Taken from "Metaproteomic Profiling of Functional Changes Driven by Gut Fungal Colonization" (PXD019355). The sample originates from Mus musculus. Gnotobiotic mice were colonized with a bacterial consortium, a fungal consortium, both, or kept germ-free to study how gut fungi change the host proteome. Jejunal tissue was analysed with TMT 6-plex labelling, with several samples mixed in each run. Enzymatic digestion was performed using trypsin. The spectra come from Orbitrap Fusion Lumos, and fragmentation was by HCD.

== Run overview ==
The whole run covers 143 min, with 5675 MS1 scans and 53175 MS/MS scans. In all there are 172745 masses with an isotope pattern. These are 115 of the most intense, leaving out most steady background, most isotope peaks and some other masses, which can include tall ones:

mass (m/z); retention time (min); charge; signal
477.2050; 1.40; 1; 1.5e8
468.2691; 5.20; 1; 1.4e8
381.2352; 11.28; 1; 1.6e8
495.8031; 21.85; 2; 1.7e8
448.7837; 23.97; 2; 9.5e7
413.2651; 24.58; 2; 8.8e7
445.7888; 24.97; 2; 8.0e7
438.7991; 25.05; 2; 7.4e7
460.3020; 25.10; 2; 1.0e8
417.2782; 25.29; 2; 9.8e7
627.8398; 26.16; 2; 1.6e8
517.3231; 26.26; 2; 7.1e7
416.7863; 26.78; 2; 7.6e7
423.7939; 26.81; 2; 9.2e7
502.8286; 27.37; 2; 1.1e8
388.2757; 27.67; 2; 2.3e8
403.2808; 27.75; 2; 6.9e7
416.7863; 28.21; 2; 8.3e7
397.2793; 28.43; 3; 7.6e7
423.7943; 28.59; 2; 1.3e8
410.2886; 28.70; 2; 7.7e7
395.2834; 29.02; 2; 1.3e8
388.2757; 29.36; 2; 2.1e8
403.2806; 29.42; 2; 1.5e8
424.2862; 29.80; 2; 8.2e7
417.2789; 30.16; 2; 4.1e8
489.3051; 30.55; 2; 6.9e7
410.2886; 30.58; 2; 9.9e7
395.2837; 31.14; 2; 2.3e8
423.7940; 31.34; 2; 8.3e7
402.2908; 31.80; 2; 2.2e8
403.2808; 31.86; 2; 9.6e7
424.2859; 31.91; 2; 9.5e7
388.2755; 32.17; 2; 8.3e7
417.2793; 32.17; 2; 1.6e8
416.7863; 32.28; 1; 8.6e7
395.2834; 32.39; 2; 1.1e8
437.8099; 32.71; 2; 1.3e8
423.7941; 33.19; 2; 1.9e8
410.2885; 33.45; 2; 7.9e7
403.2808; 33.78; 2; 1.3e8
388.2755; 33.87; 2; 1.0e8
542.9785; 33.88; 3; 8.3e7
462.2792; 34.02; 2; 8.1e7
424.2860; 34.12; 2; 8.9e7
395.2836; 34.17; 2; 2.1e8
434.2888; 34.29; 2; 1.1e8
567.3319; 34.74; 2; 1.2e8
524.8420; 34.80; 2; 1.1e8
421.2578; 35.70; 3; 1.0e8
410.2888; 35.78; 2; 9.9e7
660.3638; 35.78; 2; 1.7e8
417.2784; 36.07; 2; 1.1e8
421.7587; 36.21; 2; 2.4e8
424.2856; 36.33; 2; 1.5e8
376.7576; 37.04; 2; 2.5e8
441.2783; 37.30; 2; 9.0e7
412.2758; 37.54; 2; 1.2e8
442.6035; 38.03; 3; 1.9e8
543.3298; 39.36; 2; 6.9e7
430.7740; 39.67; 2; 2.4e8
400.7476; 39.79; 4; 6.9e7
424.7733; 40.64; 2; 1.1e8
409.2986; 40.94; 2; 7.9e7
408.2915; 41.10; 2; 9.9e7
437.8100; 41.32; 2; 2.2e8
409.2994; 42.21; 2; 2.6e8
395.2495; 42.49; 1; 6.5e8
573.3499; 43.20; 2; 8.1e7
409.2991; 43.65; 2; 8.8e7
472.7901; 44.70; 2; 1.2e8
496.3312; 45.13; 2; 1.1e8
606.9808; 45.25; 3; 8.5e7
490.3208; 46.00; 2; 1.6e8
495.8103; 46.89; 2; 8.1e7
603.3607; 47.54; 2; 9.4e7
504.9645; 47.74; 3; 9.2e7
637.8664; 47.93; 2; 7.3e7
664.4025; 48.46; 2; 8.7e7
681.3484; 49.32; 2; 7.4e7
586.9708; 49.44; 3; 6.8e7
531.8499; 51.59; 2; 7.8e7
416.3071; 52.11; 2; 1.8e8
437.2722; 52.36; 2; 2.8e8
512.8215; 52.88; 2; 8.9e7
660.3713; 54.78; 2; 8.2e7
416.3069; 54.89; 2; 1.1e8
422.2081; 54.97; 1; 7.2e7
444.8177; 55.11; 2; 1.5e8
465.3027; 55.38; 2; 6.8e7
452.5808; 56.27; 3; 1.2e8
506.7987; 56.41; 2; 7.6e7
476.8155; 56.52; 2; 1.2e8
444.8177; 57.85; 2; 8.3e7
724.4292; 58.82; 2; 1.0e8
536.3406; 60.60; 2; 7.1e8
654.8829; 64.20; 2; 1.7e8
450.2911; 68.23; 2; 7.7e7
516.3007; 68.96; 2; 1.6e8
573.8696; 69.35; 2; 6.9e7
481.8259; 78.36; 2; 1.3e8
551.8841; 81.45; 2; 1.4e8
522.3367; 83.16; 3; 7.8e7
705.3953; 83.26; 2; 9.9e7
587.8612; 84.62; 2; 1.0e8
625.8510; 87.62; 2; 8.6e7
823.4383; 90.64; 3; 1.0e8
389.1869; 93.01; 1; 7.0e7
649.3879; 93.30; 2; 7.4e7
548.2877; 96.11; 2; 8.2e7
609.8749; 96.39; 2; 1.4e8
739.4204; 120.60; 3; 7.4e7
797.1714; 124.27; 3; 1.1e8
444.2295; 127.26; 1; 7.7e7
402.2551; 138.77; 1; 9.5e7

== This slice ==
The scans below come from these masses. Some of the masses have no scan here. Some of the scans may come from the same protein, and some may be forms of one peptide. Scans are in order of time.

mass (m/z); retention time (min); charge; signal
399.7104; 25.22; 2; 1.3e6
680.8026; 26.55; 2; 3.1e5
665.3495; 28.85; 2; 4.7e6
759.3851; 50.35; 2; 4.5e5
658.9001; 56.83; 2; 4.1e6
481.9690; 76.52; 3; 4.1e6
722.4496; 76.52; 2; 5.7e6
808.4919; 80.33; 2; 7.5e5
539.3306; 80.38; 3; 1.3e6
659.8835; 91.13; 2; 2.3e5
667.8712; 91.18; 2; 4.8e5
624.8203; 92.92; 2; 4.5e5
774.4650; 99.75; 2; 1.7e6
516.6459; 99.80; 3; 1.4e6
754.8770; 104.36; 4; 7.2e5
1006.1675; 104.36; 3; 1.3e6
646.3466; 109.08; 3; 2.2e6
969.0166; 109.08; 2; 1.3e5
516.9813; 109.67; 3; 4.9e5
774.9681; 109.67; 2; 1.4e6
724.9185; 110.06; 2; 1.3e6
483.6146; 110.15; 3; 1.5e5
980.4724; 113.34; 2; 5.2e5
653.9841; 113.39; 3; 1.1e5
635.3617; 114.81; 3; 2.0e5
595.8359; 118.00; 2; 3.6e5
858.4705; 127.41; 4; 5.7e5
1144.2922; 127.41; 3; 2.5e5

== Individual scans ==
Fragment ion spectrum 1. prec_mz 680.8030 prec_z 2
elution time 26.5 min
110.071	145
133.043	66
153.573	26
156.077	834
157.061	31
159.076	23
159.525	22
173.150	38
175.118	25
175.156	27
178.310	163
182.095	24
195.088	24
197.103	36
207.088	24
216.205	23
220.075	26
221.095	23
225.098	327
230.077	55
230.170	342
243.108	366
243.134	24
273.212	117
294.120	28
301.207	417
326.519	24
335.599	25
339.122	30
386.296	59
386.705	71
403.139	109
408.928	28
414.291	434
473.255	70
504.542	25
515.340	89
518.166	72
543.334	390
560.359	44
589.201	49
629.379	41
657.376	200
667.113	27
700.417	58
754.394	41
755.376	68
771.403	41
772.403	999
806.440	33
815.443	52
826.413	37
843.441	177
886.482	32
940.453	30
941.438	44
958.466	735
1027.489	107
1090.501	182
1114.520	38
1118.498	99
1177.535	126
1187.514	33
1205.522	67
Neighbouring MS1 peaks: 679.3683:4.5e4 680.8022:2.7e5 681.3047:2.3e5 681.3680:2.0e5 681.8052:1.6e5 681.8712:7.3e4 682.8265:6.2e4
Leading candidate: [TMT6plex]-ALENDADC[Carbamidomethyl]SH
Confidence: 0.99
From: Plastin-1 (Pls1, Q3V0K9)
What each peak is: b5 772.403, y1 156.077, b7 958.466, b2 414.291, b1 301.207, b3 543.334, y2 243.108, intact tag 230.170, y2-H2O 225.098, b4 657.376, a8 1090.501, b6 843.441, H immonium 110.071, a9 1177.535, a1 273.212, y3 403.139, b8 1118.498, a3 515.340, y4 518.166, b5-NH3 755.376, b9 1205.522, C(cam) immonium 133.043, a2 386.296, ND internal 230.077, a6 815.443, y5 589.201, b7-NH3 941.438, a4 629.379, b5-H2O 754.394, b6-NH3 826.413, b9-H2O 1187.514, b7-H2O 940.453, LE internal 243.134

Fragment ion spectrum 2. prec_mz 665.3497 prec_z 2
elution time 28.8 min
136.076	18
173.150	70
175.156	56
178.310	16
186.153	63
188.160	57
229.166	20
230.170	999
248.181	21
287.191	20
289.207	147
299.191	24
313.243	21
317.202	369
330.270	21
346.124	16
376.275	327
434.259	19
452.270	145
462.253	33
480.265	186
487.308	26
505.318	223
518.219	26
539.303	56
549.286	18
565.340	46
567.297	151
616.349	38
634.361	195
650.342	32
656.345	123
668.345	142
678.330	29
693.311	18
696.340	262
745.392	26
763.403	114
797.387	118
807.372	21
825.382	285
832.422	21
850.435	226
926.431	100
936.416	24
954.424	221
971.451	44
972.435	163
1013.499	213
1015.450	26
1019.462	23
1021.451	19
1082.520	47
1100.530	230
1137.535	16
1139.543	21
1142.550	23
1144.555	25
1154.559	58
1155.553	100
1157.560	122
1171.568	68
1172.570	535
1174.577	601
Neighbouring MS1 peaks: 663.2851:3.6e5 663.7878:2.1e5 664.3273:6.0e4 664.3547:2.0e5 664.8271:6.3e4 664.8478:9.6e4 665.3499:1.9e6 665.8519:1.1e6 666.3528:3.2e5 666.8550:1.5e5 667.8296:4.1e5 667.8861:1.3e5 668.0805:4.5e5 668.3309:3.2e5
Leading candidate: [TMT6plex]-SYSEEEK[TMT6plex]
Confidence: 0.99
From: Plastin-1 (Pls1, Q3V0K9) (or a close relative)
What each peak is: intact tag 230.170, b1 317.202, y1 376.275, b5 825.382, b4 696.340, y5 850.435, y2 505.318, b6 954.424, y6 1013.499, y3 634.361, b2 480.265, b3 567.297, a1 289.207, a2 452.270, a4 668.345, prec-H2O 2+ 656.345, a5 797.387, y4 763.403, a6 926.431, a3 539.303, y3-H2O 616.349, b2-H2O 462.253, b4-H2O 678.330, y2-H2O 487.308, y4-H2O 745.392, b6-H2O 936.416, y5-H2O 832.422, b5-H2O 807.372, b3-H2O 549.286, Y immonium 136.076, SEE internal 346.124

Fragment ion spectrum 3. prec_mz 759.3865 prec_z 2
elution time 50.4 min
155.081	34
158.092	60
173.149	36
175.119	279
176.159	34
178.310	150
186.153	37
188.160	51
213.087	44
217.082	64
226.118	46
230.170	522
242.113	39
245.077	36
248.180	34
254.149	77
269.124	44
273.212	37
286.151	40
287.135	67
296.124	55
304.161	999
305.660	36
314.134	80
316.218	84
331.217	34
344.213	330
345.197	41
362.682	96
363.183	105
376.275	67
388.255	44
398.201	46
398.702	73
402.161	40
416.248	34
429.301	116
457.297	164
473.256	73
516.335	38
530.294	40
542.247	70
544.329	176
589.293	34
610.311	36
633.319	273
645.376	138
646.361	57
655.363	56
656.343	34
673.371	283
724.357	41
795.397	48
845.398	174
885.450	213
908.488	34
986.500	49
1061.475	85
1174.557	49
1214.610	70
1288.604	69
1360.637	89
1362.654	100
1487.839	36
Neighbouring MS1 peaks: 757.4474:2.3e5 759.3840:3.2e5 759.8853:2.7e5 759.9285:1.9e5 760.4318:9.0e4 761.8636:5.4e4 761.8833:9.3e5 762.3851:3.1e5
Leading candidate: [TMT6plex]-NLSEPDTIDER
Confidence: 0.99
From: Plastin-1 (Pls1, Q3V0K9)
What each peak is: y2 304.161, intact tag 230.170, b1 344.213, b4 673.371, y1 175.119, y5 633.319, b6 885.450, b3 544.329, y7 845.398, b2 457.297, a4 645.376, a2 429.301, y9 1061.475, a1 316.218, SEP internal 314.134, PDTID internal 542.247, b9 1214.610, y2-NH3 287.135, SE internal 217.082, y1-NH3 158.092, b4-H2O 655.363, SEP-H2O internal 296.124, b7 986.500, y10 1174.557, PD internal 213.087, y2-H2O 286.151, y3-NH3 402.161, a3 516.335, DE internal 245.077, b4-NH3 656.343

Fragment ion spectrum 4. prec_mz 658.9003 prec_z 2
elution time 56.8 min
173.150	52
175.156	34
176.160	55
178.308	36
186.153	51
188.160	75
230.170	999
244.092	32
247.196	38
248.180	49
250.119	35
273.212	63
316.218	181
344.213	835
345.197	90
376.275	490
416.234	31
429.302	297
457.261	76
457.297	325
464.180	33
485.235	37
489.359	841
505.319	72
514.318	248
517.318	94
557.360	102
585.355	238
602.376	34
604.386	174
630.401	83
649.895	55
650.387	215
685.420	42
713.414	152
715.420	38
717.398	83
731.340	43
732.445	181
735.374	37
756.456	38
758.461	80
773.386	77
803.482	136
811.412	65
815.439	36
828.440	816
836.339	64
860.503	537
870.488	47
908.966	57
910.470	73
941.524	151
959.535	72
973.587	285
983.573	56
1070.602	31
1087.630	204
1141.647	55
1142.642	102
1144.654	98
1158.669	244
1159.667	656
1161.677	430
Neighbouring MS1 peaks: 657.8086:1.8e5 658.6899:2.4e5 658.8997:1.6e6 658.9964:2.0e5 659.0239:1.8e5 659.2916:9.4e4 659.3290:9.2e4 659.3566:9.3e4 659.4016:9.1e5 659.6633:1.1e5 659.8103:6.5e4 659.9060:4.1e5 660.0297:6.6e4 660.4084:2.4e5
Leading candidate: [TMT6plex]-NIGAQDLK[TMT6plex]
Confidence: 0.99
From: Plastin-1 (Pls1, Q3V0K9)
What each peak is: intact tag 230.170, y2 489.359, b1 344.213, b6 828.440, y6 860.503, y1 376.275, b2 457.297, a2 429.302, y7 973.587, b3 514.318, b4 585.355, prec-NH3 2+ 650.387, a1 316.218, y4 732.445, y3 604.386, b5 713.414, b7 941.524, y5 803.482, a4 557.360, b6-NH3 811.412, prec-H2O 2+ 649.895, a5 685.420, y4-NH3 715.420, QD internal 244.092

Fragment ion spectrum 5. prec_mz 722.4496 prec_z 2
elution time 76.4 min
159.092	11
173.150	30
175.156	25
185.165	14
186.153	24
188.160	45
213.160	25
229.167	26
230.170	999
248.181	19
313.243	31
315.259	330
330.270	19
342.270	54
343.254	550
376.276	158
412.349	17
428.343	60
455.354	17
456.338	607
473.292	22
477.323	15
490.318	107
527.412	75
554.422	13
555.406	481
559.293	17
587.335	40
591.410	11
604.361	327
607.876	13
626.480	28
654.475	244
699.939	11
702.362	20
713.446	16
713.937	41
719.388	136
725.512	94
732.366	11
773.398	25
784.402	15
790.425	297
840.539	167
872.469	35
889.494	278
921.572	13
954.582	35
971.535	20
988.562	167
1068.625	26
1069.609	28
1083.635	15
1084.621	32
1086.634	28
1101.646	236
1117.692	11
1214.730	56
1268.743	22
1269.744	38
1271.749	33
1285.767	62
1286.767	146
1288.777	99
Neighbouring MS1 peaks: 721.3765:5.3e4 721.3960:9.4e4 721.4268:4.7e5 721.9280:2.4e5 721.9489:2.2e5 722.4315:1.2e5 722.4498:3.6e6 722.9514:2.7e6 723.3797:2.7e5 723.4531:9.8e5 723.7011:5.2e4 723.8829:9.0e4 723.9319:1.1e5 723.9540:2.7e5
Leading candidate: [TMT6plex]-ILVVADNNK[TMT6plex]
Confidence: 0.99
From: Plastin-1 (Pls1, Q3V0K9)
What each peak is: intact tag 230.170, b2 456.338, b1 343.254, b3 555.406, a1 315.259, y3 604.361, y5 790.425, y6 889.494, b4 654.475, y8 1101.646, b6 840.539, y7 988.562, y1 376.276, y4 719.388, y2 490.318, b5 725.512, a3 527.412, a2 428.343, prec-NH3 2+ 713.937, y3-NH3 587.335, b7 954.582, y6-NH3 872.469, y8-NH3 1084.621, a4 626.480, b8 1068.625, LV internal 213.160, y5-NH3 773.398, y2-NH3 473.292, y4-NH3 702.362, y7-NH3 971.535, prec-H2O 2+ 713.446, y8-H2O 1083.635, LV-CO internal 185.165

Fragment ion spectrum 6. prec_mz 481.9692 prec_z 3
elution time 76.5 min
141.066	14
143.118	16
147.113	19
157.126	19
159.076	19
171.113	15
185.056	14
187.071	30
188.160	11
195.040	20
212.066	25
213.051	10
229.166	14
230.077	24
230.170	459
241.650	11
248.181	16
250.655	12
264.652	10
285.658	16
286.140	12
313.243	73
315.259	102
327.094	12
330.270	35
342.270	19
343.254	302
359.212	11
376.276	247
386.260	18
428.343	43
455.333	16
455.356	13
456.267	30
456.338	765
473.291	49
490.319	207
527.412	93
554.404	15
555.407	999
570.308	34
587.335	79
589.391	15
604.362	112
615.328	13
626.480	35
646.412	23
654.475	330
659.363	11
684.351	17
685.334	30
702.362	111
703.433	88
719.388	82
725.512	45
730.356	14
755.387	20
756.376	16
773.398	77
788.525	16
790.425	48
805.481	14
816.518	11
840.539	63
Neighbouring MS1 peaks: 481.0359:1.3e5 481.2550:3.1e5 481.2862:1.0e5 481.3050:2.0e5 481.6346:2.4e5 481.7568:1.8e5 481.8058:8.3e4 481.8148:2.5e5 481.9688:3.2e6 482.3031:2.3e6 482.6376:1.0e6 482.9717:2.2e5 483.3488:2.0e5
The same neutral mass as scan 5, in a different charge state and at about the same time. The peaks in common include scan 5's b4, b5, b6, y1, y2, y3, y4 and y5.
Leading candidate: [TMT6plex]-ILVVADNNK[TMT6plex]
Confidence: 0.99
From: Plastin-1 (Pls1, Q3V0K9)
What each peak is: b3 555.407, b2 456.338, intact tag 230.170, b4 654.475, b1 343.254, y1 376.276, y2 490.319, y3 604.362, y4-NH3 702.362, a1 315.259, a3 527.412, y4 719.388, y3-NH3 587.335, y5-NH3 773.398, b6 840.539, y2-NH3 473.291, y5 790.425, b5 725.512, a2 428.343, a4 626.480, AD internal 187.071, DN internal 230.077, AD-CO internal 159.076, VA-CO internal 143.118, VA internal 171.113, VAD internal 286.140

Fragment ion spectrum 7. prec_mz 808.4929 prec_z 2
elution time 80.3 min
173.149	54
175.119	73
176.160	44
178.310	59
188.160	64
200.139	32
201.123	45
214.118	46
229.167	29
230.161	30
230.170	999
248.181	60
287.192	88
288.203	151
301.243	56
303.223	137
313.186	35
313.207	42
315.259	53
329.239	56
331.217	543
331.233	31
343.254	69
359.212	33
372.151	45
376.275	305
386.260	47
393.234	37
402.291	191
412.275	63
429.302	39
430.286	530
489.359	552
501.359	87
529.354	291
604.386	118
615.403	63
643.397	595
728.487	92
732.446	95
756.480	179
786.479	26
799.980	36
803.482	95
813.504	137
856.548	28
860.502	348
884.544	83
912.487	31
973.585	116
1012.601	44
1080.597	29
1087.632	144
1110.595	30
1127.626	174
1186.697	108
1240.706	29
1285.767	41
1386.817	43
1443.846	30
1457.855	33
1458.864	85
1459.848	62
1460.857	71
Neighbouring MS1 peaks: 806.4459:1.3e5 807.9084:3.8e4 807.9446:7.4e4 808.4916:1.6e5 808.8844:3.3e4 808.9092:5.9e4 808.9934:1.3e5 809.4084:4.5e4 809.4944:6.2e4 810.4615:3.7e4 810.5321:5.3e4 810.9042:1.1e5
Against scan 4, this peptide measures about 299.19 Da heavier. Shared peaks include scan 4's y1, y2, y3, y4, y5, y6 and y7. Shifted by that mass: scan 4's b1 to 643.397 (b4 here), b2 to 756.480 (b5 here), b3 to 813.504 (b6 here), b4 to 884.544 (b7 here), b5 to 1012.601 (b8 here).
Leading candidate: [TMT6plex]-TVVNIGAQDLK[TMT6plex]
Confidence: 0.99
From: Plastin-1 (Pls1, Q3V0K9)
What each peak is: intact tag 230.170, b4 643.397, y2 489.359, b1 331.217, b2 430.286, y6 860.502, y1 376.275, b3 529.354, a2 402.291, b5 756.480, b9 1127.626, y8 1087.632, a1 303.223, b6 813.504, y3 604.386, y7 973.585, y9 1186.697, y4 732.446, y5 803.482, a5 728.487, a3 501.359, b7 884.544, a4 615.403, b2-H2O 412.275, VN internal 214.118, GAQD internal 372.151, b8 1012.601, y10 1285.767, prec-NH3 2+ 799.980, VVN internal 313.186, b9-NH3 1110.595, b10 1240.706, a7 856.548

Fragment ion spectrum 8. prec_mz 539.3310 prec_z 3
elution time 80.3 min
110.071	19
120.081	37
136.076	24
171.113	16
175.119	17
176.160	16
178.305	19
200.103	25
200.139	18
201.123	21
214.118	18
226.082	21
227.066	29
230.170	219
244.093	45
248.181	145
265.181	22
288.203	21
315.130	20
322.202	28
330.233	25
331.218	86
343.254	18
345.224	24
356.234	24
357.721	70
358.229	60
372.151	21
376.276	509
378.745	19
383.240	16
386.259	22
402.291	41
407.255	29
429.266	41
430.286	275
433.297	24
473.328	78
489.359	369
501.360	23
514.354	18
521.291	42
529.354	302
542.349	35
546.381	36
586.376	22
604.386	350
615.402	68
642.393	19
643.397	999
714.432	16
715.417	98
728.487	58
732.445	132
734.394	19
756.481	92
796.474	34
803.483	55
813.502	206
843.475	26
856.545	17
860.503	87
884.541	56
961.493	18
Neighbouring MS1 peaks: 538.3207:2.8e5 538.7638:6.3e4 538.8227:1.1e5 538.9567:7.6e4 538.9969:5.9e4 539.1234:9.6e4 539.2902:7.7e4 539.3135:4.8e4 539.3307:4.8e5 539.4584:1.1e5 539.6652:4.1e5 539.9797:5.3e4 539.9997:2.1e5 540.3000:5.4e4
The same neutral mass as scan 7, in a different charge state and at about the same time. The peaks in common include that scan's b6, b7, y1, y2, y3, y4, y5 and y6.
Leading candidate: [TMT6plex]-TVVNIGAQDLK[TMT6plex]
Confidence: 0.99
From: Plastin-1 (Pls1, Q3V0K9)
What each peak is: b4 643.397, y1 376.276, y2 489.359, y3 604.386, b3 529.354, b2 430.286, intact tag 230.170, b6 813.502, y4 732.445, y4-NH3 715.417, b5 756.481, y6 860.503, b1 331.218, y4-H2O 2+ 357.721, a4 615.402, a5 728.487, b7 884.541, y5 803.483, QD internal 244.093, a2 402.291, b6-NH3 796.474, y6-NH3 843.475, AQ internal 200.103, a3 501.360, y3-H2O 586.376, GAQD internal 372.151, AQD internal 315.130, VN internal 214.118, a7 856.545, y4-H2O 714.432, IG internal 171.113

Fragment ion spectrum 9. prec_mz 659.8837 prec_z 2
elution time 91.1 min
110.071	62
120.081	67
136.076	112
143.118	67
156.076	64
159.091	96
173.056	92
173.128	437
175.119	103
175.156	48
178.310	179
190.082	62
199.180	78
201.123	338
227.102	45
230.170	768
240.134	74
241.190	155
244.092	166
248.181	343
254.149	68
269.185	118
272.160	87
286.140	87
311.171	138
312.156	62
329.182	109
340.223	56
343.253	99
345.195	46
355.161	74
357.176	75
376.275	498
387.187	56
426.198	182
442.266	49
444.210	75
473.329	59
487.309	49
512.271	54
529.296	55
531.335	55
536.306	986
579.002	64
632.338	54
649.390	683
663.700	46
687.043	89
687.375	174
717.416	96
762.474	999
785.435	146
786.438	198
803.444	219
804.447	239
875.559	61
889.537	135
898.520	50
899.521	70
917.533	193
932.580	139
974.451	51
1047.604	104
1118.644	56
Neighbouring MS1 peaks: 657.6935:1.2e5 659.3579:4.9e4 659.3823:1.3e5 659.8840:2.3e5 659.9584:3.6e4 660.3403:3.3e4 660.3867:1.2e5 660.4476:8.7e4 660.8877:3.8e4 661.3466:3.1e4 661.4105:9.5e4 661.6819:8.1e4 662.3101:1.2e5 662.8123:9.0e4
Leading candidate: SLADGILLC[Carbamidomethyl]K[TMT6plex]
Confidence: 0.99
From: Plastin-1 (Pls1, Q3V0K9)
What each peak is: y4 762.474, y2 536.306, intact tag 230.170, y3 649.390, y1 376.275, a2 173.128, b2 201.123, b5-H2O 426.198, ADG internal 244.092, y6 932.580, y7 1047.604, DG internal 173.056, DGI internal 286.140, b3 272.160, LADG internal 357.176, b5 444.210, b3-H2O 254.149, y5 875.559, y8 1118.644, b4 387.187

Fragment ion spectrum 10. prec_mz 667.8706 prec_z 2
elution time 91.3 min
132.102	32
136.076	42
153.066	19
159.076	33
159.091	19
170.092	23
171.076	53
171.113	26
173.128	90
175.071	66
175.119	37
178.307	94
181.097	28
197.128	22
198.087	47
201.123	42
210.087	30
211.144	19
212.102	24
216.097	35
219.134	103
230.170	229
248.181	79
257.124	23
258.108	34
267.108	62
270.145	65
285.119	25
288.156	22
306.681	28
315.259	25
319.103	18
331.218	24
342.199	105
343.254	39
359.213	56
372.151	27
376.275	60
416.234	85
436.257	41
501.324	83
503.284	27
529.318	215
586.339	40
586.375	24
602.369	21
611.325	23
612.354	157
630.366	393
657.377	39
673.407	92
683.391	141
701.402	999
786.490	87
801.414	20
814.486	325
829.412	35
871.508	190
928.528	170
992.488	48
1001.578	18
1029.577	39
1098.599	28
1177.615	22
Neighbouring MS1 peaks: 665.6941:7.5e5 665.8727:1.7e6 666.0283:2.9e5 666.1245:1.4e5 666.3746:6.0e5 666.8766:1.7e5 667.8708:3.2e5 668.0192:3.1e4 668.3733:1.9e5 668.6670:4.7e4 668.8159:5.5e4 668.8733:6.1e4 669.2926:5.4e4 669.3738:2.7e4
Leading candidate: [TMT6plex]-EGITAIGGTSSI
Confidence: 0.99
From: Plastin-1 (Pls1, Q3V0K9)
What each peak is: b5 701.402, b4 630.366, b6 814.486, intact tag 230.170, b3 529.318, b7 871.508, b8 928.528, b4-H2O 612.354, b5-H2O 683.391, y2 219.134, a5 673.407, a6 786.490, b2 416.234, a3 501.324, SS internal 175.071, b1 359.213, GGT-H2O internal 198.087, y2-H2O 201.123, b9 1029.577, GGT internal 216.097, GT internal 159.076, y1 132.102, b10-H2O 1098.599, GI internal 171.113, a1 331.218, y3-H2O 288.156, a4 602.369, a9 1001.578

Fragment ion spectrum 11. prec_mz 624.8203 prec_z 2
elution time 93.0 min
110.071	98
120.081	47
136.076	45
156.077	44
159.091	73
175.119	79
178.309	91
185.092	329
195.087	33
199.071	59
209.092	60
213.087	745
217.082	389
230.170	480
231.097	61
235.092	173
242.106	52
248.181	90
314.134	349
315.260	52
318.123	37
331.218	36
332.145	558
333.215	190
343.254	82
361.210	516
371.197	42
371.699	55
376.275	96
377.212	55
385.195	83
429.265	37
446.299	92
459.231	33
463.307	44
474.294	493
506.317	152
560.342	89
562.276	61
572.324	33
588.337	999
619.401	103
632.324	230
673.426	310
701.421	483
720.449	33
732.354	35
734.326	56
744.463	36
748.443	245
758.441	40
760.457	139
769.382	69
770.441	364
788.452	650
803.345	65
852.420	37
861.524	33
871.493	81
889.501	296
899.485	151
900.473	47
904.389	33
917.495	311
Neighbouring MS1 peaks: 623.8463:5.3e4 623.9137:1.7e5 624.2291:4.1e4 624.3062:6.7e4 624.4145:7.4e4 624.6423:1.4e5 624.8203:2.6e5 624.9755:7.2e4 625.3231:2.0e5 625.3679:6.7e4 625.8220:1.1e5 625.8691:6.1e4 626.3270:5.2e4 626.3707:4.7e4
Leading candidate: [TMT6plex]-MINLSEPDT
Confidence: 0.99
From: Plastin-1 (Pls1, Q3V0K9)
What each peak is: b3 588.337, PD internal 213.087, b5 788.452, y3 332.145, b1 361.210, b2 474.294, b4 701.421, intact tag 230.170, y2-H2O 217.082, b5-H2O 770.441, y3-H2O 314.134, PD-CO internal 185.092, b6 917.495, a4 673.426, a6 889.501, a1 333.215, y2 235.092, b6-H2O 899.485, a5 760.457, a2 446.299, a3 560.342, b6-NH3 900.473

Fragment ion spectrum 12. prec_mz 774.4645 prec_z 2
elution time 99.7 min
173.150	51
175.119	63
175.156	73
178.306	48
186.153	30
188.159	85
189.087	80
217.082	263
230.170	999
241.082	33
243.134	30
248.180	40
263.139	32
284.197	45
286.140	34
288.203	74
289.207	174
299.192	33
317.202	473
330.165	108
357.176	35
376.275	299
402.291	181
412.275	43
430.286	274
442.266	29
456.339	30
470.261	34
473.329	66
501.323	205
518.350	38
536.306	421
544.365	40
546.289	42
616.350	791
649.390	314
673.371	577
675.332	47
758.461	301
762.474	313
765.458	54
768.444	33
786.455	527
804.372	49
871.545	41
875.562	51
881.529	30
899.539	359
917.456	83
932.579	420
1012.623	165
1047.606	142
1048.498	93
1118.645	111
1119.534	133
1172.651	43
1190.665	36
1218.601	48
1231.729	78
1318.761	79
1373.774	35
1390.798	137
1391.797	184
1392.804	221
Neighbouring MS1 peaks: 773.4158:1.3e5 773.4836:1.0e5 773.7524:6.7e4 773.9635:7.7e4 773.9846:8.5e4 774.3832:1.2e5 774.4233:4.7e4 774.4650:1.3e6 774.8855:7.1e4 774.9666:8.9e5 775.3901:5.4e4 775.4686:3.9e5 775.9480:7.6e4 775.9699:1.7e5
Compared with scan 9, the neutral mass is about 229.16 Da heavier. Recurring here: that scan's y1, y2, y3, y4, y5, y6, y7 and y8. Moved by the same mass: that scan's b2 to 430.286, b3 to 501.323, b4 to 616.350, b5 to 673.371.
Leading candidate: [TMT6plex]-SLADGILLC[Carbamidomethyl]K[TMT6plex]
Confidence: 0.99
From: Plastin-1 (Pls1, Q3V0K9)
What each peak is: intact tag 230.170, b4 616.350, b5 673.371, b6 786.455, b1 317.202, y2 536.306, y6 932.579, b7 899.539, y3 649.390, y4 762.474, a6 758.461, y1 376.275, b2 430.286, b3 501.323, a2 402.291, a1 289.207, b8 1012.623, y7 1047.606, y8 1118.645, y9 1231.729, a3 473.329, prec-H2O 2+ 765.458, y5 875.562, GIL internal 284.197, b2-H2O 412.275, b9 1172.651, a7 871.545, LADG internal 357.176, DGI internal 286.140, b6-H2O 768.444, b7-H2O 881.529

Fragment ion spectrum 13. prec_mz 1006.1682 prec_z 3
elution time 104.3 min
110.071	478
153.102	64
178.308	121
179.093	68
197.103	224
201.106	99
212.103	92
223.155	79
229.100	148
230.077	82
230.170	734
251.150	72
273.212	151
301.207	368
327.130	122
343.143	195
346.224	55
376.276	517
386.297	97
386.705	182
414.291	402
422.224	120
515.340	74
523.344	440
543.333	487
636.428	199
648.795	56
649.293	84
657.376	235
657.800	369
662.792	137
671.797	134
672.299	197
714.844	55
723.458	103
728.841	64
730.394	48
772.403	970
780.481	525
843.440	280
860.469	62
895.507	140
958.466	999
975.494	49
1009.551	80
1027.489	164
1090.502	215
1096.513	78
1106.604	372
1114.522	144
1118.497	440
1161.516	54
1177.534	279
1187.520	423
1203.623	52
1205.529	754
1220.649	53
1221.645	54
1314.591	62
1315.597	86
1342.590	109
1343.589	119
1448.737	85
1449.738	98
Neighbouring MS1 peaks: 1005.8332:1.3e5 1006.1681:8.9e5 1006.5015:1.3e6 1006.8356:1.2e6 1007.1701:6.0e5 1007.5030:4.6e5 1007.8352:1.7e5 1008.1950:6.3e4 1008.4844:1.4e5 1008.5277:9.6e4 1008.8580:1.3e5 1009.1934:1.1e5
Compared with scan 1, the neutral mass is about 1655.89 Da heavier. Recurring here: scan 1's b2, b3, b4, b5, b6, b7, b8 and b9.
Leading candidate: [TMT6plex]-ALENDADC[Carbamidomethyl]SHLLPMNPNDGSLFK[TMT6plex]
Confidence: 0.99
From: Plastin-1 (Pls1, Q3V0K9)
What each peak is: b7 958.466, b5 772.403, b9 1205.529, intact tag 230.170, y5 780.481, y1 376.276, b3 543.333, H immonium 110.071, y2 523.344, b8 1118.497, b9-H2O 1187.520, b2 414.291, y8 1106.604, b1 301.207, b6 843.440, a9 1177.534, b4 657.376, a8 1090.502, y3 636.428, b10 2+ M+1 672.299, PMN internal 343.143, a1 273.212, PM internal 229.100, y6 895.507, b10-H2O 2+ 662.792, b10 2+ 671.797, PND internal 327.130, b10 M+1 1343.589, b10 1342.590, y4 723.458, PM-CO internal 201.106, y11 M+1 1449.738, a2 386.297, NP internal 212.103, a10 M+1 1315.597, y11 1448.737, ND internal 230.077, y7 1009.551, HL-CO internal 223.155, a3 515.340, HL internal 251.150, a10 1314.591, y9 M+1 1221.645, y9 1220.649, y9-NH3 1203.623

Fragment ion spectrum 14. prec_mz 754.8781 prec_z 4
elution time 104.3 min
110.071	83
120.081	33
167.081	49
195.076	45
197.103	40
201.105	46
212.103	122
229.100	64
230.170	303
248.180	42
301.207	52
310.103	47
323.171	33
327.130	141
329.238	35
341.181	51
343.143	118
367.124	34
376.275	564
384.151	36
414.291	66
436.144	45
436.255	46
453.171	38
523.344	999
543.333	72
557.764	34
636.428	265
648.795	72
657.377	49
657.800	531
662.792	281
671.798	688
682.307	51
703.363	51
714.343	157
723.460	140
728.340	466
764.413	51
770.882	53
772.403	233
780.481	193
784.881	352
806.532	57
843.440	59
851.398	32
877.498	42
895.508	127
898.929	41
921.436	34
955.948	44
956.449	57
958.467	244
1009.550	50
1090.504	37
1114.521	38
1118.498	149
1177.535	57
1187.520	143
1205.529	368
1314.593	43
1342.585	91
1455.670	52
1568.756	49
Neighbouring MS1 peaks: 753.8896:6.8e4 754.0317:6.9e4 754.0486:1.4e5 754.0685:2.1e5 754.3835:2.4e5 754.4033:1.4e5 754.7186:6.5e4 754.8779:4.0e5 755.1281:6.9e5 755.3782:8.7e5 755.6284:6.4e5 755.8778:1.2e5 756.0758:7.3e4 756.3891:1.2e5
The same neutral mass as scan 13, at another charge and at about the same time. Shared peaks include scan 13's b10 2+, y1, y2, y3, y4, y5, y6 and y7.
Leading candidate: [TMT6plex]-ALENDADC[Carbamidomethyl]SHLLPMNPNDGSLFK[TMT6plex]
Confidence: 0.99
From: Plastin-1 (Pls1, Q3V0K9)
What each peak is: y2 523.344, b10 2+ 671.798, y1 376.275, b11 2+ 728.340, b9 1205.529, b12 2+ 784.881, intact tag 230.170, b10-H2O 2+ 662.792, y3 636.428, b7 958.467, b5 772.403, y5 780.481, b8 1118.498, b9-H2O 1187.520, PND internal 327.130, y4 723.460, y6 895.508, NP internal 212.103, PMN internal 343.143, b10 1342.585, H immonium 110.071, b3 543.333, b2 414.291, PM internal 229.100, b6 843.440, b15 2+ M+1 956.449, a9 1177.535, b11 1455.670, b1 301.207, y7 1009.550, b12 1568.756, b4 657.377, PM-CO internal 201.105, b15 2+ 955.948, a10 1314.593, y6-H2O 877.498, b14 2+ 898.929, a8 1090.504, PNDG internal 384.151, F immonium 120.081

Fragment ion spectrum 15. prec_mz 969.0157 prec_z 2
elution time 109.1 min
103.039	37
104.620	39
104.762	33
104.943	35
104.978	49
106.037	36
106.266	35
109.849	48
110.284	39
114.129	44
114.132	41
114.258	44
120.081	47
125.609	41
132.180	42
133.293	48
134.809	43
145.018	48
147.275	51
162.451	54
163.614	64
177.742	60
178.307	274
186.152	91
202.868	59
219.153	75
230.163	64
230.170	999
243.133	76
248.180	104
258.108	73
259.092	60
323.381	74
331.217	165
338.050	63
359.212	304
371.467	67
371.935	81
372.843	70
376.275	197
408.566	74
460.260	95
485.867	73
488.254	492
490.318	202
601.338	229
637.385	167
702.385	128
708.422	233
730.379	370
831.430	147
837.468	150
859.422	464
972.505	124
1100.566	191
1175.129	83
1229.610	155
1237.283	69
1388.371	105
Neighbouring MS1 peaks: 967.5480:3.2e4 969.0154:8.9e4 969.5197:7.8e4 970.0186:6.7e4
Leading candidate: [TMT6plex]-EELEELQEAFNK[TMT6plex]
Confidence: 0.99
From: Plastin-1 (Pls1, Q3V0K9)
What each peak is: intact tag 230.170, b2 488.254, b5 859.422, b4 730.379, b1 359.212, y4 708.422, b3 601.338, y2 490.318, y1 376.275, b7 1100.566, y3 637.385, a1 331.217, b8 1229.610, y5 837.468, a5 831.430, a4 702.385, b6 972.505, a2 460.260, EL internal 243.133, QE internal 258.108, EE internal 259.092, F immonium 120.081

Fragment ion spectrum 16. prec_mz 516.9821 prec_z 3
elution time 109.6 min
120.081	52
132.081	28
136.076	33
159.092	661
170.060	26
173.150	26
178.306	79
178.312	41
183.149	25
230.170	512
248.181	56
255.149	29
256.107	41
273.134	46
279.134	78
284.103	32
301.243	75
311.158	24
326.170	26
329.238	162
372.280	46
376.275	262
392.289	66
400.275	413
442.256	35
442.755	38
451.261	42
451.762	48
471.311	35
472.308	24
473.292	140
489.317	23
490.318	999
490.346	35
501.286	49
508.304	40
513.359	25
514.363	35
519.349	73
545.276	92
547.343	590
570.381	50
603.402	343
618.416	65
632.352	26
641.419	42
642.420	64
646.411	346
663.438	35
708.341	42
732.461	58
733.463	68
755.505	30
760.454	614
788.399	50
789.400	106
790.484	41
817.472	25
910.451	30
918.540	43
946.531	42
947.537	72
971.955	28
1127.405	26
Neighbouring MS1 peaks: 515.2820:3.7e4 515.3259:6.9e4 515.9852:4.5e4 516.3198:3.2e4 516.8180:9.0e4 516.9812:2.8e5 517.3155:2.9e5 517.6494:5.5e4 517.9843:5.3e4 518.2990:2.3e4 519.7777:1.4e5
Leading candidate: [TMT6plex]-VAFVNWINK[TMT6plex]
Confidence: 0.99
From: Plastin-1 (Pls1, Q3V0K9)
What each peak is: y2 490.318, W immonium 159.092, b5 760.454, b3 547.343, intact tag 230.170, b2 400.275, b4 646.411, y3 603.402, y1 376.275, b1 329.238, y2-NH3 473.292, a1 301.243, a3 519.349, a4 618.416, a5 732.461, F immonium 120.081, a2 372.280, a6 918.540, b6 946.531, y2-H2O 472.308

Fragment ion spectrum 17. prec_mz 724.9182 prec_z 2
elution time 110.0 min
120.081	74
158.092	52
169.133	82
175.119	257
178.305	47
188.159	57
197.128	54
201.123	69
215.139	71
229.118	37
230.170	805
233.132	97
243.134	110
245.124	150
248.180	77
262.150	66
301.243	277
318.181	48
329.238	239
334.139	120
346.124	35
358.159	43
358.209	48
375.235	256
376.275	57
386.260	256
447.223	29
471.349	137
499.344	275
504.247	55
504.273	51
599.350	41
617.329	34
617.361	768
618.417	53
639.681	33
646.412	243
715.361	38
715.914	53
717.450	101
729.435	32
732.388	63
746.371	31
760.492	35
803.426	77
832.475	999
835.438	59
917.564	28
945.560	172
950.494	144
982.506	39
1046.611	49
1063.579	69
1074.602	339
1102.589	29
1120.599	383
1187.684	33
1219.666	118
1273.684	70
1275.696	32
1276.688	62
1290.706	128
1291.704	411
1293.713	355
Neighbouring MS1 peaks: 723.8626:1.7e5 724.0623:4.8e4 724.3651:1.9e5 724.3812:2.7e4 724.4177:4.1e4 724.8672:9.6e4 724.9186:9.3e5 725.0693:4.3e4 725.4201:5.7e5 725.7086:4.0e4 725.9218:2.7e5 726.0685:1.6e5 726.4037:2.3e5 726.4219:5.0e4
Leading candidate: [TMT6plex]-VGLFADIEISR
Confidence: 0.99
From: Plastin-1 (Pls1, Q3V0K9)
What each peak is: b6 832.475, intact tag 230.170, y5 617.361, y10 1120.599, b8 1074.602, a1 301.243, b3 499.344, y1 175.119, y3 375.235, b2 386.260, b4 646.412, b1 329.238, b7 945.560, y2-NH3 245.124, y8 950.494, a3 471.349, FAD internal 334.139, IE internal 243.134, b5 717.450, y7 803.426, F immonium 120.081, IE-CO internal 215.139, y9 1063.579, IS internal 201.123, y2 262.150, y6 732.388, a4 618.417, prec-H2O 2+ 715.914, y1-NH3 158.092, y4 504.273, a8 1046.611, y3-NH3 358.209, GLF internal 318.181, DIE internal 358.159, y5-H2O 599.350, y6-NH3 715.361, DI internal 229.118, b9 1187.684, LFAD internal 447.223, y10-H2O 1102.589, a7 917.564

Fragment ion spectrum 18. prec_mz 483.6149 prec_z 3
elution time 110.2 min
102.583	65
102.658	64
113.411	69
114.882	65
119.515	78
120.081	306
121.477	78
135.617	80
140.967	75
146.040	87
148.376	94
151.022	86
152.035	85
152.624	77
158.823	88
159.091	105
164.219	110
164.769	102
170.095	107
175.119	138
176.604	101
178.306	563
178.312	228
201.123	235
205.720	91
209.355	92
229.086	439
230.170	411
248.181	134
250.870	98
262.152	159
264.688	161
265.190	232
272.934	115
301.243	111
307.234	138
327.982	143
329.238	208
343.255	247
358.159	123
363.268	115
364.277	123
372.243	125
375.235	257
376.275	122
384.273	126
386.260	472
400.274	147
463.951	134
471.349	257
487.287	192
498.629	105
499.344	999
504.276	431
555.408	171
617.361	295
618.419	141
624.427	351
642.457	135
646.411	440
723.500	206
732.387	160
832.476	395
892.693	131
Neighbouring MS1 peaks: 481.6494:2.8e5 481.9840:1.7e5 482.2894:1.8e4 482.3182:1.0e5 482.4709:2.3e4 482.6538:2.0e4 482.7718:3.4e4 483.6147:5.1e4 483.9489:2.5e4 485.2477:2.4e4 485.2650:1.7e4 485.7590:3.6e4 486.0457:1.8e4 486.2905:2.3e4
The same neutral mass as scan 17, in a different charge state and at about the same time. Shared peaks include scan 17's b4, b6, y1, y2, y3, y4, y5 and y6.
Leading candidate: [TMT6plex]-VGLFADIEISR
Confidence: 0.99
From: Plastin-1 (Pls1, Q3V0K9)
What each peak is: b3 499.344, b2 386.260, b4 646.411, y4 504.276, intact tag 230.170, b6 832.476, F immonium 120.081, y5 617.361, y3 375.235, a3 471.349, b1 329.238, y6 732.387, y2 262.152, a4 618.419, y1 175.119, DIE internal 358.159, a1 301.243

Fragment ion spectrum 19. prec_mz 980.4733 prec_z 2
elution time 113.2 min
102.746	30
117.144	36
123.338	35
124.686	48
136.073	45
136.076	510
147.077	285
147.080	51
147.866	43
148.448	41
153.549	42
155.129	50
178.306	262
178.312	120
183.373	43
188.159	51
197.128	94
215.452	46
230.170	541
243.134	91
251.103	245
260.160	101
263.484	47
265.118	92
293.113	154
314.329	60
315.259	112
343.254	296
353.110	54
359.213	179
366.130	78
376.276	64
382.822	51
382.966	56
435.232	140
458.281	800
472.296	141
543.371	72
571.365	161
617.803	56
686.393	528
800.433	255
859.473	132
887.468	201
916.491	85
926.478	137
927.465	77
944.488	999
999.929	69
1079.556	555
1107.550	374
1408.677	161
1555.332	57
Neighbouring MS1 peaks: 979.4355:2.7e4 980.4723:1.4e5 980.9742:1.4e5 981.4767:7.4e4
Leading candidate: [TMT6plex]-IDIDNSGYVSDYELQ
Confidence: 0.99
From: Plastin-1 (Pls1, Q3V0K9)
What each peak is: b7 944.488, b2 458.281, a8 1079.556, intact tag 230.170, b4 686.393, Y immonium 136.076, b8 1107.550, b1 343.254, y1 147.077, b5 800.433, b6 887.468, b11 1408.677, b3 571.365, YE internal 293.113, b7-H2O 926.478, a6 859.473, a1 315.259, y2 260.160, YE-CO internal 265.118, y2-NH3 243.134, a7 916.491, SDY internal 366.130, b7-NH3 927.465, a3 543.371

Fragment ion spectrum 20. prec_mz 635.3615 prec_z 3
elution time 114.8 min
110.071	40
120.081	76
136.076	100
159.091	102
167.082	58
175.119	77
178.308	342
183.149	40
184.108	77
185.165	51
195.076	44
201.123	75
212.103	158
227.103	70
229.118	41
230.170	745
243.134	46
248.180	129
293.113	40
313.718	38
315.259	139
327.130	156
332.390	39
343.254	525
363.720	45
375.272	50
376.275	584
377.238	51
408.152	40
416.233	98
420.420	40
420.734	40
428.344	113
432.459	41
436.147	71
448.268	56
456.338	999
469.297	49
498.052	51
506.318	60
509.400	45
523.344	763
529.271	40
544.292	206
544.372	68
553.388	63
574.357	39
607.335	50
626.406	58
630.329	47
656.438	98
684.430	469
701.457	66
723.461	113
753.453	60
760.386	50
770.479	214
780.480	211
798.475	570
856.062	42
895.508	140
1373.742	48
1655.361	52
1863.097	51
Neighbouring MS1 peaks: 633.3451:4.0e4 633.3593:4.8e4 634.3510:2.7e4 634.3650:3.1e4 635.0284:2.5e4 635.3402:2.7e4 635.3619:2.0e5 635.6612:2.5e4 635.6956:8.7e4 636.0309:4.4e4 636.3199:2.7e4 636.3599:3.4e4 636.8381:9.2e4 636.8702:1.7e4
Compared with scan 13, the neutral mass is about 1112.42 Da lighter. Shared peaks include scan 13's y1, y2, y4, y5 and y6.
Leading candidate: [TMT6plex]-LLPMNPNDGSLFK[TMT6plex]
Confidence: 0.99
From: Plastin-1 (Pls1, Q3V0K9)
What each peak is: b2 456.338, y2 523.344, intact tag 230.170, y1 376.275, b5 798.475, b1 343.254, b4 684.430, a5 770.479, y5 780.480, NP internal 212.103, PND internal 327.130, y6 895.508, a1 315.259, a2 428.344, y4 723.461, a4 656.438, NP-CO internal 184.108, F immonium 120.081, SL internal 201.123, b3 553.388, y2-NH3 506.318

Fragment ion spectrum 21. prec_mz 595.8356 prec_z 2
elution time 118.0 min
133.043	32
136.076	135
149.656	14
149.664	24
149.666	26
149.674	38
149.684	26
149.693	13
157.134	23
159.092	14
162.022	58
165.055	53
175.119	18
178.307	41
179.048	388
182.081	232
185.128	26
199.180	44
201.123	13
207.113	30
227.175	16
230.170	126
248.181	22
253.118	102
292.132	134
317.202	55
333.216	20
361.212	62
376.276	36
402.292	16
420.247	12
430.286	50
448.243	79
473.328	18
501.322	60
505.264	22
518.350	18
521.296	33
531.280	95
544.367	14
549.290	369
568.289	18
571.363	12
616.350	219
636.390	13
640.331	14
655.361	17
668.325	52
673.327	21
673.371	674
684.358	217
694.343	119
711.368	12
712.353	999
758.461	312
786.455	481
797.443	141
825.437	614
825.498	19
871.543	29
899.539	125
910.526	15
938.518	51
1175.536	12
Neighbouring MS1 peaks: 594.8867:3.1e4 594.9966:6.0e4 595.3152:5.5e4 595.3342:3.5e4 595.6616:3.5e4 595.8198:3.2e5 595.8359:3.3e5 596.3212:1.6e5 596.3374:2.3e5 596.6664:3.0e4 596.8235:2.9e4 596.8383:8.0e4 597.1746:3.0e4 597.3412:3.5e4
Relative to scan 12, this peptide measures about 357.26 Da lighter. Recurring here: scan 12's b1, b2, b3, b4, b5, b6 and b7. Moved by the same mass: that scan's y2 to 179.048 (y1 here), y3 to 292.132 (y2 here).
Leading candidate: [TMT6plex]-SLADGILLC[Carbamidomethyl]
Confidence: 0.99
From: Plastin-1 (Pls1, Q3V0K9)
What each peak is: b5 673.371, b6 786.455, y1 179.048, a6 758.461, b4 616.350, y2 292.132, intact tag 230.170, b7 899.539, b3 501.322, b1 317.202, b2 430.286, C(cam) immonium 133.043, a7 871.543, a3 473.328, b5-H2O 655.361, a2 402.292

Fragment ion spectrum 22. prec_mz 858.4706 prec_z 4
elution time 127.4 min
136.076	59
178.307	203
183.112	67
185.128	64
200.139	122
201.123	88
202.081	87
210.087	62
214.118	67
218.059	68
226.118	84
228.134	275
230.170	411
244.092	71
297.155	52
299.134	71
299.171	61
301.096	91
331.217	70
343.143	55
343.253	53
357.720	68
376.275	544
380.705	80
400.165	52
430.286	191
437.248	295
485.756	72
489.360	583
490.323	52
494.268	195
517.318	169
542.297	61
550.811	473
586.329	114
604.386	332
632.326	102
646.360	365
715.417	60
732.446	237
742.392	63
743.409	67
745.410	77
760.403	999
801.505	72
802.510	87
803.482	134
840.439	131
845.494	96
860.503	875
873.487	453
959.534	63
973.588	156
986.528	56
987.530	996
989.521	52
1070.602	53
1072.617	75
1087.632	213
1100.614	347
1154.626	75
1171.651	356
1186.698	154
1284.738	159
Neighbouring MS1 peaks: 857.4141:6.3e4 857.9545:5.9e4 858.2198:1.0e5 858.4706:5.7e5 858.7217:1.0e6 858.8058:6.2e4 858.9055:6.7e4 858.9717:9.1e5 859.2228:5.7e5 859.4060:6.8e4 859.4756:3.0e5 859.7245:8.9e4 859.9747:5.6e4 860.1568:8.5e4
Against scan 7, this peptide measures about 1814.88 Da heavier. Recurring here: scan 7's y2, y3, y4, y5, y6, y7, y8 and y9.
Leading candidate: [TMT6plex]-TVSENLNLALNSASAIGC[Carbamidomethyl]TVVNIGAQDLK[TMT6plex]
Confidence: 0.99
From: Plastin-1 (Pls1, Q3V0K9)
What each peak is: b5 760.403, b7 987.530, y6 860.503, y2 489.360, y1 376.275, b6 873.487, intact tag 230.170, b4 646.360, b9 1171.651, b8 1100.614, y3 604.386, NL internal 228.134, y4 732.446, y8 1087.632, b2 430.286, b3 517.318, b10 1284.738, y7 973.588, y9 1186.698, y5 803.482, NL-CO internal 200.139, a6 845.494, TV internal 201.123, NS internal 202.081, b9-NH3 1154.626, a8 1072.617, EN internal 244.092, b1 331.217, GC[Carbamidomethyl] internal 218.059, y4-H2O 2+ 357.720, TV-H2O internal 183.112, VN internal 214.118, LA internal 185.128, a7 959.534, b5-H2O 742.392, NLA internal 299.171, y4-NH3 715.417, y8-NH3 1070.602

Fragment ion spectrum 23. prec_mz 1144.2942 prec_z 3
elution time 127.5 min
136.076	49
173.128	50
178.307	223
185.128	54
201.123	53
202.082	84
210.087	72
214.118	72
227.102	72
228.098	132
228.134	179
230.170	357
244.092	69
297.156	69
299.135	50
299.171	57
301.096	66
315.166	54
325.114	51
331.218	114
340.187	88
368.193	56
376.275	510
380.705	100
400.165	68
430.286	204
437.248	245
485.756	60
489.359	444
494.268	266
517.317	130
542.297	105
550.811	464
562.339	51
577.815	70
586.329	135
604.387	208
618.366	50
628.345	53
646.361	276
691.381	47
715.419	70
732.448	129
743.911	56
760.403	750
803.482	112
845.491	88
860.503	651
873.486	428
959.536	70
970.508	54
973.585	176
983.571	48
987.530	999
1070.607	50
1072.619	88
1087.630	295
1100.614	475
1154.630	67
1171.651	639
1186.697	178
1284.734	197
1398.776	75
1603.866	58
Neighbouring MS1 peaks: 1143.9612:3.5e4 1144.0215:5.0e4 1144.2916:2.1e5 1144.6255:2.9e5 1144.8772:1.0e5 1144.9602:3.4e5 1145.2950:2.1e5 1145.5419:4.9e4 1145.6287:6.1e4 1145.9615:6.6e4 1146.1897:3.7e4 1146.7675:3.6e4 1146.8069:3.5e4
Same neutral mass as scan 22, at another charge and at about the same time. Shared peaks include that scan's y2, y3, y4, y5, y6, y7, y8 and y9.
Leading candidate: [TMT6plex]-TVSENLNLALNSASAIGC[Carbamidomethyl]TVVNIGAQDLK[TMT6plex]
Confidence: 0.99
From: Plastin-1 (Pls1, Q3V0K9)
What each peak is: b7 987.530, b5 760.403, y6 860.503, b9 1171.651, y1 376.275, b8 1100.614, y2 489.359, b6 873.486, intact tag 230.170, y8 1087.630, b4 646.361, y3 604.387, b2 430.286, b10 1284.734, NL internal 228.134, y9 1186.697, y7 973.585, b3 517.317, y4 732.448, b1 331.218, y5 803.482, a8 1072.619, a6 845.491, NS internal 202.082, b11 1398.776, VN internal 214.118, y4-NH3 715.419, a7 959.536, EN internal 244.092, LNS-H2O internal 297.156, b9-NH3 1154.630, y13 1603.866, NLA internal 299.171, LA internal 185.128, LNS internal 315.166, b7-NH3 970.508, b4-H2O 628.345, TV internal 201.123, TV-CO internal 173.128, a4 618.366, y8-NH3 1070.607

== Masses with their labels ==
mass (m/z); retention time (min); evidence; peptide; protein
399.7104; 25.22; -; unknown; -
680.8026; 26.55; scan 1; [TMT6plex]-ALENDADC[Carbamidomethyl]SH; Pls1
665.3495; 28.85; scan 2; [TMT6plex]-SYSEEEK[TMT6plex]; Pls1 (or a close relative)
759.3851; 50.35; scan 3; [TMT6plex]-NLSEPDTIDER; Pls1
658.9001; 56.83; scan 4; [TMT6plex]-NIGAQDLK[TMT6plex]; Pls1
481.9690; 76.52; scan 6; [TMT6plex]-ILVVADNNK[TMT6plex]; Pls1
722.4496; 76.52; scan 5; [TMT6plex]-ILVVADNNK[TMT6plex]; Pls1
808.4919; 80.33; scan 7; [TMT6plex]-TVVNIGAQDLK[TMT6plex]; Pls1
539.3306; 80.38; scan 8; [TMT6plex]-TVVNIGAQDLK[TMT6plex]; Pls1
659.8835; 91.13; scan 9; SLADGILLC[Carbamidomethyl]K[TMT6plex]; Pls1
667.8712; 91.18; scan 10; [TMT6plex]-EGITAIGGTSSI; Pls1
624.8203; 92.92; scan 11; [TMT6plex]-MINLSEPDT; Pls1
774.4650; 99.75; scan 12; [TMT6plex]-SLADGILLC[Carbamidomethyl]K[TMT6plex]; Pls1
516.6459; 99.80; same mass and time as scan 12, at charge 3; [TMT6plex]-SLADGILLC[Carbamidomethyl]K[TMT6plex]; Pls1
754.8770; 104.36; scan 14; [TMT6plex]-ALENDADC[Carbamidomethyl]SHLLPMNPNDGSLFK[TMT6plex]; Pls1
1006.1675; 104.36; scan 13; [TMT6plex]-ALENDADC[Carbamidomethyl]SHLLPMNPNDGSLFK[TMT6plex]; Pls1
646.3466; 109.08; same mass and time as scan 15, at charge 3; [TMT6plex]-EELEELQEAFNK[TMT6plex]; Pls1
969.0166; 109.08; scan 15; [TMT6plex]-EELEELQEAFNK[TMT6plex]; Pls1
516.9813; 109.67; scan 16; [TMT6plex]-VAFVNWINK[TMT6plex]; Pls1
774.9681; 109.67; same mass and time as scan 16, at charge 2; [TMT6plex]-VAFVNWINK[TMT6plex]; Pls1
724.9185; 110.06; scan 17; [TMT6plex]-VGLFADIEISR; Pls1
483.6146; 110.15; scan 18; [TMT6plex]-VGLFADIEISR; Pls1
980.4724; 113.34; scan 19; [TMT6plex]-IDIDNSGYVSDYELQ; Pls1
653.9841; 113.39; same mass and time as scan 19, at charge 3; [TMT6plex]-IDIDNSGYVSDYELQ; Pls1
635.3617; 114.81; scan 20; [TMT6plex]-LLPMNPNDGSLFK[TMT6plex]; Pls1
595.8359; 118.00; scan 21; [TMT6plex]-SLADGILLC[Carbamidomethyl]; Pls1
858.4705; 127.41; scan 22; [TMT6plex]-TVSENLNLALNSASAIGC[Carbamidomethyl]TVVNIGAQDLK[TMT6plex]; Pls1
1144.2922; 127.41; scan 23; [TMT6plex]-TVSENLNLALNSASAIGC[Carbamidomethyl]TVVNIGAQDLK[TMT6plex]; Pls1

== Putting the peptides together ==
- Scans 1, 2, 3, 4, 5, 6, 7, 8, 9, 10, 11, 12, 13, 14, 15, 16, 17, 18, 19, 20, 21, 22 and 23: 17 peptides of Plastin-1 (Pls1, Q3V0K9). These scans cover residues 11-37, 59-67, 100-111, 119-180, 191-219 and 236-246 of its 630 residues. 1 of the peptides could also come from a close relative.